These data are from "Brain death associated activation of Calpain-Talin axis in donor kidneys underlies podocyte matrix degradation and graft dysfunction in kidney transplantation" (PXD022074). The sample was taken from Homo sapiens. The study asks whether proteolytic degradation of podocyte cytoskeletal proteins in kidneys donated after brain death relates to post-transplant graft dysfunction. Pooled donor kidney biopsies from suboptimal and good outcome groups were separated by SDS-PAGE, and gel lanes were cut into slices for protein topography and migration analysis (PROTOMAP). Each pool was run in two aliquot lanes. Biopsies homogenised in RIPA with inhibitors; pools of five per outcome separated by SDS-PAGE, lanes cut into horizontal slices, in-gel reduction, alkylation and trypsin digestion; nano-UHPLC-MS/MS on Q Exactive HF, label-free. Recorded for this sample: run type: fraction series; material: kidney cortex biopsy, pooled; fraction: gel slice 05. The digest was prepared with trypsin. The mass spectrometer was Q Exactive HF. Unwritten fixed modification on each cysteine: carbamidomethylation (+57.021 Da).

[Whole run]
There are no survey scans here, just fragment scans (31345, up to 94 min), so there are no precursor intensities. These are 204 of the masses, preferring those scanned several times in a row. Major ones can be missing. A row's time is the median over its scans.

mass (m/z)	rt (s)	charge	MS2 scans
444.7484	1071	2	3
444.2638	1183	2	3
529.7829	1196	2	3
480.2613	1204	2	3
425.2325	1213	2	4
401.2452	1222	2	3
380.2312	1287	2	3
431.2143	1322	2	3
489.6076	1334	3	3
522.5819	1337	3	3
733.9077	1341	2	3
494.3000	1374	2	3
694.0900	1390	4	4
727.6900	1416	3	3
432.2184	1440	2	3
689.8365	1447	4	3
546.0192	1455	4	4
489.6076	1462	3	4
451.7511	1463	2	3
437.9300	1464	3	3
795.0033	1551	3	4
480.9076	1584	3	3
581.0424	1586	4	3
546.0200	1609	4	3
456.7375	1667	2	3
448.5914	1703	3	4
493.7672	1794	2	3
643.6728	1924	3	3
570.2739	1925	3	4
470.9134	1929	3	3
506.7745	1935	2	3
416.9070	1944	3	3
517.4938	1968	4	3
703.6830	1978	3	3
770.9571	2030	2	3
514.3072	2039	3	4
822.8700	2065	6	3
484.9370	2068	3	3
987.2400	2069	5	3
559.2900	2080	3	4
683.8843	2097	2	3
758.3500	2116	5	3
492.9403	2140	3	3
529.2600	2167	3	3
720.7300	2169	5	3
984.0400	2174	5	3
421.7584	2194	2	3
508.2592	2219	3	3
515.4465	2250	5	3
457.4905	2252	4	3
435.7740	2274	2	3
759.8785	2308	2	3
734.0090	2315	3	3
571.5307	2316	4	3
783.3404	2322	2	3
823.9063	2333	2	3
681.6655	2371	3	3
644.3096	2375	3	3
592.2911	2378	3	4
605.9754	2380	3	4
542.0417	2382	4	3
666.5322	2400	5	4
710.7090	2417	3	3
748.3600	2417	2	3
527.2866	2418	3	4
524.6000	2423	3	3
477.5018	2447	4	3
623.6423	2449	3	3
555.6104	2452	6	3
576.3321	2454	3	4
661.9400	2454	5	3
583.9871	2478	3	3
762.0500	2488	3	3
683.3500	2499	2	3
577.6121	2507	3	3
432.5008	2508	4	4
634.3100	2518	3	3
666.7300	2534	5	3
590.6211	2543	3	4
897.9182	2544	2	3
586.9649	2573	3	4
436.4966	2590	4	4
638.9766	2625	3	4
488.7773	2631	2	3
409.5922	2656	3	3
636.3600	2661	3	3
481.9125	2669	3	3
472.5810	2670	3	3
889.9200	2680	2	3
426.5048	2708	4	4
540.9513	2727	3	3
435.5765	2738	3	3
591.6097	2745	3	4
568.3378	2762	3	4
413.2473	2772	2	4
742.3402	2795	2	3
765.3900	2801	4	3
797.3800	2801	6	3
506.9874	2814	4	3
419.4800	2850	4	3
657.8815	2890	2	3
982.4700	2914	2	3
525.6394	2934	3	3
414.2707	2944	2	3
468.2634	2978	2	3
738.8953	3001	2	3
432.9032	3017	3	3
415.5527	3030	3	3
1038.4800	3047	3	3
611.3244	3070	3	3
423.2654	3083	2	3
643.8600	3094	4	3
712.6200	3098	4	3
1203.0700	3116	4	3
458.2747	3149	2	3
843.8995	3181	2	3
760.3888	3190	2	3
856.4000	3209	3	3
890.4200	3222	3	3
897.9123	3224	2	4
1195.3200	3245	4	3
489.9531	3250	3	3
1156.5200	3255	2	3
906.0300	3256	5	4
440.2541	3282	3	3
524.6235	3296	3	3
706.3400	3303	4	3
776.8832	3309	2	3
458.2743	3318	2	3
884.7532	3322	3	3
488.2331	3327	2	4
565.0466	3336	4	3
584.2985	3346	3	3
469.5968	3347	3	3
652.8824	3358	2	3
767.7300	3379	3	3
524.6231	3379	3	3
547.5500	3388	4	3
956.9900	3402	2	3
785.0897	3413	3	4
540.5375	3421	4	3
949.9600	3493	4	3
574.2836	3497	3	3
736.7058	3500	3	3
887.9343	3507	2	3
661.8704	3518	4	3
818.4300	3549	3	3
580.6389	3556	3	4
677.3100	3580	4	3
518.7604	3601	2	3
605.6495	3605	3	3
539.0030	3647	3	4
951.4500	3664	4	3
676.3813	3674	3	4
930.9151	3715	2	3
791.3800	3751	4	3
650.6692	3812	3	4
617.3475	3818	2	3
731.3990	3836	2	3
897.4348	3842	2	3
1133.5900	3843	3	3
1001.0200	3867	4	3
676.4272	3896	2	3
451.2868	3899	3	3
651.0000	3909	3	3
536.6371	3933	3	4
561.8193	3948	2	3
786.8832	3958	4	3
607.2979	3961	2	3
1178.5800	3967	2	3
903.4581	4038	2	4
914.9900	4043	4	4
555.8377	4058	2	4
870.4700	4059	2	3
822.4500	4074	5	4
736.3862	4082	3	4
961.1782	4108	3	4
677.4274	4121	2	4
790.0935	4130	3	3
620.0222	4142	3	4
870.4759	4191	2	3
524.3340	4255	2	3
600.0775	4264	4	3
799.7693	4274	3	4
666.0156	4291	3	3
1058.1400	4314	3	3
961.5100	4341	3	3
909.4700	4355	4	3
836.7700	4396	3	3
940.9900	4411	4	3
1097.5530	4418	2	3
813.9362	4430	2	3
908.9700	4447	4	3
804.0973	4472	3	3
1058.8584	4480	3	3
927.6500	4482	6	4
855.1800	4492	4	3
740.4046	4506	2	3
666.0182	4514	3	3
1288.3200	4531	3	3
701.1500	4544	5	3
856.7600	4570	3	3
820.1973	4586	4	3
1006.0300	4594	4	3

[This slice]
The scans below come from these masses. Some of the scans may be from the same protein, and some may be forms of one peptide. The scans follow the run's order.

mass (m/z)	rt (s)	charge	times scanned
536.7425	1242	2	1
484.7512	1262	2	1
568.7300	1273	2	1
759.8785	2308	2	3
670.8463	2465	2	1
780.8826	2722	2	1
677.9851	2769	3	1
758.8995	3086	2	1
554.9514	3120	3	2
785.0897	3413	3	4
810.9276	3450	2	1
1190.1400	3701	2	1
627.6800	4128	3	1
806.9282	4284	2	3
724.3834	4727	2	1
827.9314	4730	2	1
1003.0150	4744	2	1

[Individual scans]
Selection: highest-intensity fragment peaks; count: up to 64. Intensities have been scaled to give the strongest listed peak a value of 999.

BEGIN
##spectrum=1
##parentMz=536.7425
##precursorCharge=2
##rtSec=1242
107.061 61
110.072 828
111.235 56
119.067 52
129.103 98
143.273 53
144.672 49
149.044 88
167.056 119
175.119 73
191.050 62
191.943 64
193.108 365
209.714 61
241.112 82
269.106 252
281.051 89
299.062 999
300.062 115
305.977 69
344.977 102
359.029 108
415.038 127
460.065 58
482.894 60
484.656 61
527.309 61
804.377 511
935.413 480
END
Plausible peptides:
1. HMGQQQMGR: 90%
Source protein: Cell surface hyaluronidase CEMIP2 (CEMIP2, Q9UHN6)
Assigned peaks: 110.072: H immonium; 804.377: y7+; 935.413: y8+; 269.106: b2+; 241.112: a2+; 175.119: y1+

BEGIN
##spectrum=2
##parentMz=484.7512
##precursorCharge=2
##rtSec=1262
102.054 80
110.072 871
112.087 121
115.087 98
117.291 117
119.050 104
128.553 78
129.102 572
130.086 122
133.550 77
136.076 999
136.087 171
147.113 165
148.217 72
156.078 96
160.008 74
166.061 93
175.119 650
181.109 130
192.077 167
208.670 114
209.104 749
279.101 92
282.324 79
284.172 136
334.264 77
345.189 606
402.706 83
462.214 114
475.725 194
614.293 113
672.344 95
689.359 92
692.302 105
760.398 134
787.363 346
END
Plausible peptides:
1. AHAEYLHK: 95%
Source protein: Gamma-tubulin complex component 6 (TUBGCP6, Q96RT7)
Assigned peaks: 136.076: Y immonium; 110.072: H immonium; 209.104: b2+; 345.189: y5++; 129.102: y1-H2O+; 147.113: y1+; 284.172: y2+; 760.398: y6+; 181.109: a2+; 130.086: y1-NH3+; 672.344: y5-NH3+; 689.359: y5+; 102.054: E immonium

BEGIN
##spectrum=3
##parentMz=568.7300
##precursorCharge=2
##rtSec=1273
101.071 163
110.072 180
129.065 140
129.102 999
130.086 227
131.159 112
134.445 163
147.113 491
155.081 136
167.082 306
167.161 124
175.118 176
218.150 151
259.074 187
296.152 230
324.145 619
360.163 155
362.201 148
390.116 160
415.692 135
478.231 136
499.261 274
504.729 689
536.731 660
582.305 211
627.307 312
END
Plausible peptides:
1. (pyro)-QM(ox)MTM(ox)HNTK: 55%
2. (pyro)-QM(ox)M(ox)TMHNTK: 30%
3. (pyro)-QMM(ox)TM(ox)HNTK: 10%
Source protein: ATP synthase F(0) complex subunit a (MT-ATP6, P00846)
Assigned peaks (first sequence): 129.102: y1-H2O+; 536.731: precursor-CH4SO++; 147.113: y1+; 499.261: y4+; 130.086: y1-NH3+; 259.074: b2+; 110.072: H immonium; 101.071: Q immonium; 390.116: b3+; 362.201: y3+

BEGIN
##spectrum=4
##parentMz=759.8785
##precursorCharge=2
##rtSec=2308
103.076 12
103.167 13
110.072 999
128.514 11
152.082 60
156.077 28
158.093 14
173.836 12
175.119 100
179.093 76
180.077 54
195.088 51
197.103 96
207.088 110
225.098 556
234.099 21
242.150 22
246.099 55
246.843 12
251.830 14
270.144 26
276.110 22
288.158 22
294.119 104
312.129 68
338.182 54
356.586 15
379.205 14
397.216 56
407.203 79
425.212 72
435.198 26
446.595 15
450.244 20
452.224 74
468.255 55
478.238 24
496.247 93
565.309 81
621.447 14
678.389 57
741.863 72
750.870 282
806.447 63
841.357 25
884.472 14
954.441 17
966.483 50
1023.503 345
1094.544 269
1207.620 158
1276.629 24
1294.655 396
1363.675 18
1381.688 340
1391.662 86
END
Plausible peptides:
1. HSSLAGCQIINYR: 99%
Source protein: Clathrin heavy chain 1 (CLTC, Q00610)
Assigned peaks: 110.072: H immonium; 225.098: b2+; 1294.655: y11+; 1023.503: y8+; 1381.688: y12+; 750.870: precursor-H2O++; 1094.544: y9+; 1207.620: y10+; 207.088: b2-H2O+; 294.119: b3-H2O+; 175.119: y1+; 197.103: a2+; 496.247: b5+; 565.309: y4+; 407.203: b4-H2O+; 452.224: y3+; 425.212: b4+; 312.129: b3+; 806.447: y6+; 678.389: y5+; 397.216: a4+; 468.255: a5+; 338.182: y2+; 966.483: y7+; 435.198: y3-NH3+; 841.357: b8+; 478.238: b5-H2O+; 1276.629: y11-H2O+; 242.150: int. QI; 1363.675: y12-H2O+; 954.441: b9+; 158.093: y1-NH3+

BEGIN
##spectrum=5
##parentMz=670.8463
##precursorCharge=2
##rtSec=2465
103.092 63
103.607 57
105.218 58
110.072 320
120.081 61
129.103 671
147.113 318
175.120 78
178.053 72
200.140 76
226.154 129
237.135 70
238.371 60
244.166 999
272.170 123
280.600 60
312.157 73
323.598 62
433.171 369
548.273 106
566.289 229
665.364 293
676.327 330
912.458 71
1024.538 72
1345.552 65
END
Plausible peptides:
1. ESLVHVPGYDPK: 90%
Source protein: Sodium-coupled monocarboxylate transporter 2 (SLC5A12, Q1EHB4)
Assigned peaks: 244.166: y2+; 129.103: y1-H2O+; 433.171: int. PGYD; 676.327: y6+; 110.072: H immonium; 147.113: y1+; 665.364: b6+; 566.289: b5+; 226.154: y2-H2O+; 312.157: b3-H2O+; 912.458: y8+; 237.135: int. VH

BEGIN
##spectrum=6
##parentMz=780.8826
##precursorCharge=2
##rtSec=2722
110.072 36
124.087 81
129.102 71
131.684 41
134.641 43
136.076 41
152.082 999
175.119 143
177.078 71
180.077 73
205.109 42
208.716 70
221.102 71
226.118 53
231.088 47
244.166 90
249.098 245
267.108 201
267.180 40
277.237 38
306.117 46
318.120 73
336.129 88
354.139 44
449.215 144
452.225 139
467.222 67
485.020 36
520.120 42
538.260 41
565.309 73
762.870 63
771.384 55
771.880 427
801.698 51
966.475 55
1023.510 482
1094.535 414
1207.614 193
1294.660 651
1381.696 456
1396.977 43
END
Relative to scan 4, the neutral mass is about 42.01 Da heavier. Recurring here: that scan's y3+, y4+, y7+, y8+, y9+, y10+, y11+ and y12+. Shifted by that mass: that scan's b2+ to 267.108, b3+ to 354.139, b4+ to 467.222, b5+ to 538.260.
Plausible peptides:
1. (ac)-HSSLAGCQIINYR: 85%
2. none of these: 15%
Source protein: Clathrin heavy chain 1 (CLTC, Q00610)
Assigned peaks: 152.082: a1+; 1294.660: y11+; 1023.510: y8+; 1381.696: y12+; 771.880: precursor-H2O++; 1094.535: y9+; 249.098: b2-H2O+; 267.108: b2+; 1207.614: y10+; 449.215: b4-H2O+; 175.119: y1+; 452.225: y3+; 336.129: b3-H2O+; 180.077: b1+; 565.309: y4+; 467.222: b4+; 966.475: y7+; 354.139: b3+; 136.076: Y immonium; 538.260: b5+; 110.072: H immonium

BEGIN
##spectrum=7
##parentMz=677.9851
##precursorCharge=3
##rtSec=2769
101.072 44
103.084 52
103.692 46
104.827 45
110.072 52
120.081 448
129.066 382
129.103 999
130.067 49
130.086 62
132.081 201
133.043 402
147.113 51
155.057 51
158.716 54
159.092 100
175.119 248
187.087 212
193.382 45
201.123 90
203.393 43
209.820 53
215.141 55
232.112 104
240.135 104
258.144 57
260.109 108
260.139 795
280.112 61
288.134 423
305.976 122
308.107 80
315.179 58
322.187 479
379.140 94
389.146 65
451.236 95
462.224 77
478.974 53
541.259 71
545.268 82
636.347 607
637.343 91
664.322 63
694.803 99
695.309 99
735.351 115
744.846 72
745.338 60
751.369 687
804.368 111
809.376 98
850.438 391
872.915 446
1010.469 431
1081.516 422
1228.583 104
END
Plausible peptides:
1. TWKEVCFACVDGKEFR: 99%
Source protein: Clathrin heavy chain 1 (CLTC, Q00610)
Assigned peaks: 260.139: a2+; 751.369: y6+; 636.347: y5+; 322.187: y2+; 120.081: F immonium; 872.915: y14++; 1010.469: y8+; 288.134: b2+; 1081.516: y9+; 133.043: C(cam) immonium; 850.438: y7+; 175.119: y1+; 735.351: y12-H2O++; 804.368: b6+; 1228.583: y10+; 240.135: int. KE-H2O; 159.092: W immonium; 695.309: y11++ isotope; 694.803: y11++; 451.236: y3+; 545.268: b4+; 308.107: int. CF; 541.259: y9++; 389.146: int. EVC; 280.112: int. CF-CO; 258.144: int. KE

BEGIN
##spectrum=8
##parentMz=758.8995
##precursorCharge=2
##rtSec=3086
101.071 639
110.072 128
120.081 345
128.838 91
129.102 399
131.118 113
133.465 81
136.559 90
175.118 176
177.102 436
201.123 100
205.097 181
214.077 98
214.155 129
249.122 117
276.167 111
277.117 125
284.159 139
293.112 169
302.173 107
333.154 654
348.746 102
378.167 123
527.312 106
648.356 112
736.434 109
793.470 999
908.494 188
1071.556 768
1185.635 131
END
Plausible peptides:
1. GFQIYDGPIHLTR: 99%
Source protein: Cell surface hyaluronidase CEMIP2 (CEMIP2, Q9UHN6)
Assigned peaks: 793.470: y7+; 1071.556: y9+; 333.154: b3+; 101.071: Q immonium; 177.102: a2+; 120.081: F immonium; 908.494: y8+; 205.097: b2+; 175.118: y1+; 110.072: H immonium; 276.167: y2+

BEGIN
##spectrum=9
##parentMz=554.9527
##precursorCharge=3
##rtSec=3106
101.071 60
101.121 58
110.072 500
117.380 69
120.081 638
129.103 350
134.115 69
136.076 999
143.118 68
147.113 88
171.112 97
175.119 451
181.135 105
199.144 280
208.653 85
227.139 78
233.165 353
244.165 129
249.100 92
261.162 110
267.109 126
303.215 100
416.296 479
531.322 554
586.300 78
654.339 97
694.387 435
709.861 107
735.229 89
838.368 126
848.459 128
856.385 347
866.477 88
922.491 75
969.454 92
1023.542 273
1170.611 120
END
Plausible peptides:
1. (ac)-ALEHFTDLYDIKR: 85%
2. none of these: 15%
Source protein: Clathrin heavy chain 1 (CLTC, Q00610)
Assigned peaks: 136.076: Y immonium; 120.081: F immonium; 531.322: y4+; 110.072: H immonium; 416.296: y3+; 175.119: y1+; 694.387: y5+; 856.385: b7+; 199.144: a2+; 1023.542: y8+; 838.368: b7-H2O+; 267.109: int. EH; 1170.611: y9+; 709.861: y11-H2O++; 303.215: y2+; 654.339: y10++; 969.454: b8+; 208.653: y3++; 227.139: b2+; 922.491: y7+

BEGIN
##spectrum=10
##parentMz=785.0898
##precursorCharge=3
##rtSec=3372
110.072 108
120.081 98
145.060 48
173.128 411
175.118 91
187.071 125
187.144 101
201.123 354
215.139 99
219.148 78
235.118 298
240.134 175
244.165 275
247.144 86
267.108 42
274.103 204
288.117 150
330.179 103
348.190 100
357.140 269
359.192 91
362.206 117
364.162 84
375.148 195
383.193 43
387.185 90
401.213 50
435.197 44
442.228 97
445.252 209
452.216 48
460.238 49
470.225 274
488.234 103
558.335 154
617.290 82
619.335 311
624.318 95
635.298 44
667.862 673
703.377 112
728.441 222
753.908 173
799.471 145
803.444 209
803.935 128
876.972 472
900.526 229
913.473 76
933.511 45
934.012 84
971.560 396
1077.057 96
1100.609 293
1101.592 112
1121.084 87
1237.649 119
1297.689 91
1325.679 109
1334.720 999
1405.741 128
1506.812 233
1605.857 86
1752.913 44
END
Plausible peptides:
1. ISGETIFVTAPHEATAGIIGVNR: 99%
Source protein: Clathrin heavy chain 1 (CLTC, Q00610)
Assigned peaks: 1334.720: y13+; 667.862: y13++; 876.972: y17++; 173.128: a2+; 971.560: y10+; 201.123: b2+; 619.335: y12++; 235.118: int. PH; 1100.609: y11+; 470.225: b5-H2O+; 1506.812: y15+; 900.526: y9+; 728.441: y7+; 445.252: y4+; 803.444: y16++; 274.103: int. SGE; 375.148: int. SGET; 240.134: b3-H2O+; 753.908: y15++; 558.335: y5+; 288.117: int. GET; 799.471: y8+; 1405.741: y14+; 187.071: int. GE; 1237.649: y12+; 362.206: int. TIF; 703.377: y14++; 110.072: H immonium; 330.179: int. FVT-H2O; 488.234: b5+; 187.144: int. TI-CO; 348.190: int. FVT; 215.139: int. TI; 120.081: F immonium; 1077.057: y21++; 175.118: y1+; 359.192: a4+; 387.185: b4+; 1605.857: y16+; 247.144: int. FV; 934.012: y18++ isotope; 364.162: int. PHE; 219.148: int. FV-CO; 460.238: a5+; 145.060: int. SG; 933.511: y18++; 435.197: int. APHE; 1752.913: y17+; 267.108: int. HE

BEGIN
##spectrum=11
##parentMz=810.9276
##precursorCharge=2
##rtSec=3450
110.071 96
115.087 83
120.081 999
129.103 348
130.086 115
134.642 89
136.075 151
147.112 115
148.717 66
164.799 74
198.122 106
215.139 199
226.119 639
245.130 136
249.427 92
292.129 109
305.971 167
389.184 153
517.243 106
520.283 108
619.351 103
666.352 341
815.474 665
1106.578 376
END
Plausible peptides:
1. AAFPQYQPVVMLEK: 90%
Source protein: Cell surface hyaluronidase CEMIP2 (CEMIP2, Q9UHN6)
Assigned peaks: 120.081: F immonium; 815.474: y7+; 226.119: int. PQ; 1106.578: y9+; 129.103: y1-H2O+; 666.352: y11++; 389.184: int. PQY; 136.075: Y immonium; 245.130: int. FP; 130.086: y1-NH3+; 147.112: y1+; 292.129: int. QY; 520.283: y4+; 517.243: int. PQYQ; 198.122: int. PQ-CO; 619.351: y5+; 115.087: a2+

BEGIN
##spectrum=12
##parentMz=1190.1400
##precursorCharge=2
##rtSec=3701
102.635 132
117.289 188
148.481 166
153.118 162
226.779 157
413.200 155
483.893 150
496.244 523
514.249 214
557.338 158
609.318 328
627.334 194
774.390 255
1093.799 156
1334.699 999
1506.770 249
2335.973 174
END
Plausible peptides:
1. (+26)-ISGETIFVTAPHEATAGIIGVNR: 40%
2. none of these: 60%
Source protein: Clathrin heavy chain 1 (CLTC, Q00610), if the peptide is right
Assigned peaks: 1334.699: y13+; 496.244: b5-H2O+; 609.318: b6-H2O+; 774.390: b7+; 1506.770: y15+; 514.249: b5+; 627.334: b6+; 413.200: b4+

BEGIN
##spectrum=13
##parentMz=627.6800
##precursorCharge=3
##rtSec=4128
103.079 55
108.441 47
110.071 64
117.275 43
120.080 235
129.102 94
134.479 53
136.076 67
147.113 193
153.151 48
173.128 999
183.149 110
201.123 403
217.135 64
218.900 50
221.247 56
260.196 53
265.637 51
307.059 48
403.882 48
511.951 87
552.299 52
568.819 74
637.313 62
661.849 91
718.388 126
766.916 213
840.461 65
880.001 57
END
Plausible peptides:
1. TVFPLADVSRIEEYLK as its M+1 isotope: 99%
Source protein: Cell surface hyaluronidase CEMIP2 (CEMIP2, Q9UHN6)
Assigned peaks: 173.128: a2+; 201.123: b2+; 120.080: F immonium; 766.916: y13++; 147.113: y1+; 718.388: y12++; 129.102: y1-H2O+; 661.849: y11++; 568.819: y9++; 136.076: Y immonium; 840.461: y14++; 260.196: y2+; 552.299: y4+

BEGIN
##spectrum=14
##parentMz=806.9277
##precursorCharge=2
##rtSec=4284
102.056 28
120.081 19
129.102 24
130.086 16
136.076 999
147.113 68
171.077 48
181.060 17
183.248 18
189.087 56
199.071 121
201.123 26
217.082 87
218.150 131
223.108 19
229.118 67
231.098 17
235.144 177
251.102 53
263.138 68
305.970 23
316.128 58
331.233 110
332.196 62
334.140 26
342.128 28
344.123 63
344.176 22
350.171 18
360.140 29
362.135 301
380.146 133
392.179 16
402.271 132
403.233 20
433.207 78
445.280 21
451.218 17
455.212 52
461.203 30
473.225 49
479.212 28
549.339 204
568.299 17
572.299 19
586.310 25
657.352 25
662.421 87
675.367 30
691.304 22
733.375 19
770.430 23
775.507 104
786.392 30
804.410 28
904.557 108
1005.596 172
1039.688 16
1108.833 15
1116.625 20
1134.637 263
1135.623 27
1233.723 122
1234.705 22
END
Plausible peptides:
1. ESYVETELIFALAK: 99%
Source protein: Clathrin heavy chain 1 (CLTC, Q00610)
Assigned peaks: 136.076: Y immonium; 362.135: b3-H2O+; 1134.637: y10+; 549.339: y5+; 235.144: int. YV-CO; 1005.596: y9+; 380.146: b3+; 402.271: y4+; 218.150: y2+; 199.071: b2-H2O+; 331.233: y3+; 904.557: y8+; 775.507: y7+; 217.082: b2+; 662.421: y6+; 147.113: y1+; 263.138: int. YV; 229.118: int. VE; 332.196: int. IFA; 189.087: a2+; 251.102: int. SY; 473.225: int. ETEL; 461.203: b4-H2O+; 360.140: int. ETE; 102.056: a1+; 479.212: b4+; 342.128: int. ETE-H2O; 201.123: y2-NH3+; 129.102: y1-H2O+; 445.280: int. LIFA; 403.233: int. FALA; 1116.625: y10-H2O+; 223.108: int. SY-CO; 120.081: F immonium; 350.171: int. SYV; 451.218: a4+; 231.098: int. ET; 130.086: y1-NH3+; 392.179: int. YVE

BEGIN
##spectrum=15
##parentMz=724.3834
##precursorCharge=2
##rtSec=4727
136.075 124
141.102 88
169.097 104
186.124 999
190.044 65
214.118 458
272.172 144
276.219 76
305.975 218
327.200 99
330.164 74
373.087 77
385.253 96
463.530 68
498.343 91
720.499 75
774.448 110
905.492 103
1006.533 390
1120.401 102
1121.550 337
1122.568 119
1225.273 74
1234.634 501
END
Plausible peptides:
1. NVLDTMFELLPR: 99%
Source protein: Two pore channel protein 1 (TPCN1, Q9ULQ1)
Assigned peaks: 186.124: a2+; 1234.634: y10+; 214.118: b2+; 1006.533: y8+; 1121.550: y9+; 272.172: y2+; 774.448: y6+; 905.492: y7+; 327.200: b3+; 385.253: y3+; 498.343: y4+; 330.164: int. LDT

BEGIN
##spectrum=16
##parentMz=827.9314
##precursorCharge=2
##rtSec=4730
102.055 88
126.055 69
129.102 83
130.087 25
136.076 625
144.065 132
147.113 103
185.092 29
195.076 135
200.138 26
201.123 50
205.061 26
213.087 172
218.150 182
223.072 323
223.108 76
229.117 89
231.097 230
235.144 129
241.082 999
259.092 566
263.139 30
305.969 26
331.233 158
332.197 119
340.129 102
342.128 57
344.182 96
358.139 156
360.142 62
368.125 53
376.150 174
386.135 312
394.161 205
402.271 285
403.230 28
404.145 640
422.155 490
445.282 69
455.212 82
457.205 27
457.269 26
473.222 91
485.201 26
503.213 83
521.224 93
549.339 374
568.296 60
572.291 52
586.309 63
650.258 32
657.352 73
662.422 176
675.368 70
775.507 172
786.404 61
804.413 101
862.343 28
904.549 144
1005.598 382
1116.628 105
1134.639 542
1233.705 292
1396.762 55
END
Compared with scan 14, the neutral mass is about 42.01 Da heavier. Recurring here: scan 14's y3+, y4+, y5+, y6+, y7+, y8+, y9+ and y10+. Moved by the same mass: scan 14's b2+ to 259.092, b3+ to 422.155, b4+ to 521.224.
Plausible peptides:
1. (ac)-ESYVETELIFALAK: 85%
2. none of these: 15%
Source protein: Clathrin heavy chain 1 (CLTC, Q00610)
Assigned peaks: 241.082: b2-H2O+; 404.145: b3-H2O+; 136.076: Y immonium; 259.092: b2+; 1134.639: y10+; 422.155: b3+; 1005.598: y9+; 549.339: y5+; 1233.705: y11+; 402.271: y4+; 231.097: a2+; 394.161: a3+; 218.150: y2+; 662.422: y6+; 775.507: y7+; 331.233: y3+; 904.549: y8+; 144.065: a1+; 235.144: int. YV-CO; 332.197: int. IFA; 1116.628: y10-H2O+; 147.113: y1+; 344.182: int. TEL; 521.224: b4+; 473.222: int. ETEL; 229.117: int. VE; 102.055: E immonium; 129.102: y1-H2O+; 503.213: b4-H2O+; 445.282: int. LIFA; 360.142: int. ETE; 342.128: int. ETE-H2O; 1396.762: y12+; 201.123: y2-NH3+; 263.139: int. YV; 862.343: b7-H2O+; 200.138: y2-H2O+; 130.087: y1-NH3+

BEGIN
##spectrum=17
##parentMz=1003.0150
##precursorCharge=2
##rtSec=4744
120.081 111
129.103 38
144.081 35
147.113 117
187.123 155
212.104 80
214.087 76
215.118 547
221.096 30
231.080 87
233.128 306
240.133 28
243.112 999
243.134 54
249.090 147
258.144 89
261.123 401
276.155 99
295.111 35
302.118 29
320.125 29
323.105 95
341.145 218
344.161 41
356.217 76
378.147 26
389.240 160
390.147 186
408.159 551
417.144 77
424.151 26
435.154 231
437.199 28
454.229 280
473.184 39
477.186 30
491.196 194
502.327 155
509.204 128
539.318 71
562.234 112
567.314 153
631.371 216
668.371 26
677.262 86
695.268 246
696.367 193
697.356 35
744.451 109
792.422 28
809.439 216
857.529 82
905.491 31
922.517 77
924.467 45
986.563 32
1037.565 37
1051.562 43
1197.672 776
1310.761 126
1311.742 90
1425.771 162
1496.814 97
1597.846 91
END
Plausible peptides:
1. (ac)-AFM(ox)TADLPNELIELLEK: 85%
2. none of these: 15%
Source protein: Clathrin heavy chain 1 (CLTC, Q00610) (or a close relative)
Assigned peaks: 243.112: b2-H2O+; 1197.672: y10+; 408.159: b3+; 261.123: b2+; 233.128: a2+; 454.229: int. LPNE; 695.268: b6+; 435.154: int. M(ox)TAD; 341.145: int. PNE; 631.371: y5+; 491.196: b4-H2O+; 390.147: b3-H2O+; 1425.771: y12+; 389.240: y3+; 502.327: y4+; 567.314: int. PNELI; 249.090: int. M(ox)T; 509.204: b4+; 1310.761: y11+; 147.113: y1+; 562.234: b5-H2O+; 120.081: F immonium; 744.451: y6+; 276.155: y2+; 1496.814: y13+; 1597.846: y14+; 258.144: y2-H2O+; 231.080: int. M(ox)T-H2O; 677.262: b6-H2O+; 857.529: y7+; 212.104: int. PN; 356.217: int. ELI; 243.134: int. EL; 344.161: b3-CH4SO+; 129.103: y1-H2O+; 295.111: int. FM(ox); 986.563: y8+; 221.096: int. M(ox)T-CO; 302.118: int. M(ox)TA-H2O; 320.125: int. M(ox)TA

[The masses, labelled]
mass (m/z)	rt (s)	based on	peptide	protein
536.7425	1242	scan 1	HMGQQQMGR	CEMIP2
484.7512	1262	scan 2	AHAEYLHK	TUBGCP6
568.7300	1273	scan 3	(pyro)-QM(ox)MTM(ox)HNTK (site uncertain)	MT-ATP6
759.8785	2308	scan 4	HSSLAGCQIINYR	CLTC
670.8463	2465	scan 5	ESLVHVPGYDPK	SLC5A12
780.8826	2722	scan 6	(ac)-HSSLAGCQIINYR	CLTC
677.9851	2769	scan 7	TWKEVCFACVDGKEFR	CLTC
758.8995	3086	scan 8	GFQIYDGPIHLTR	CEMIP2
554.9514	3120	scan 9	(ac)-ALEHFTDLYDIKR	CLTC
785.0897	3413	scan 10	ISGETIFVTAPHEATAGIIGVNR	CLTC
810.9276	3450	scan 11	AAFPQYQPVVMLEK	CEMIP2
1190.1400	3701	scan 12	(+26)-ISGETIFVTAPHEATAGIIGVNR (only a guess)	CLTC, if the peptide is right
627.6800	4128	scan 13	TVFPLADVSRIEEYLK as its M+1 isotope	CEMIP2
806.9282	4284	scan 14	ESYVETELIFALAK	CLTC
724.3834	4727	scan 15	NVLDTMFELLPR	TPCN1
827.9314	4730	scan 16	(ac)-ESYVETELIFALAK	CLTC
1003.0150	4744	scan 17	(ac)-AFM(ox)TADLPNELIELLEK	CLTC (or a close relative)

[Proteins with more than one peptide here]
- Scans 1, 8, 11 and 13: 4 peptides of Cell surface hyaluronidase CEMIP2 (CEMIP2, Q9UHN6). These scans cover residues 538-546, 870-882, 1029-1042 and 1263-1278 of its 1383 residues.
- Scans 4, 6, 7, 9, 10, 14, 16 and 17: 6 peptides of Clathrin heavy chain 1 (CLTC, Q00610). These scans cover residues 145-157, 298-320, 626-638, 994-1010, 1166-1179 and 1252-1267 of its 1675 residues. 1 of the peptides could also come from a close relative. Scan 12 may belong here too.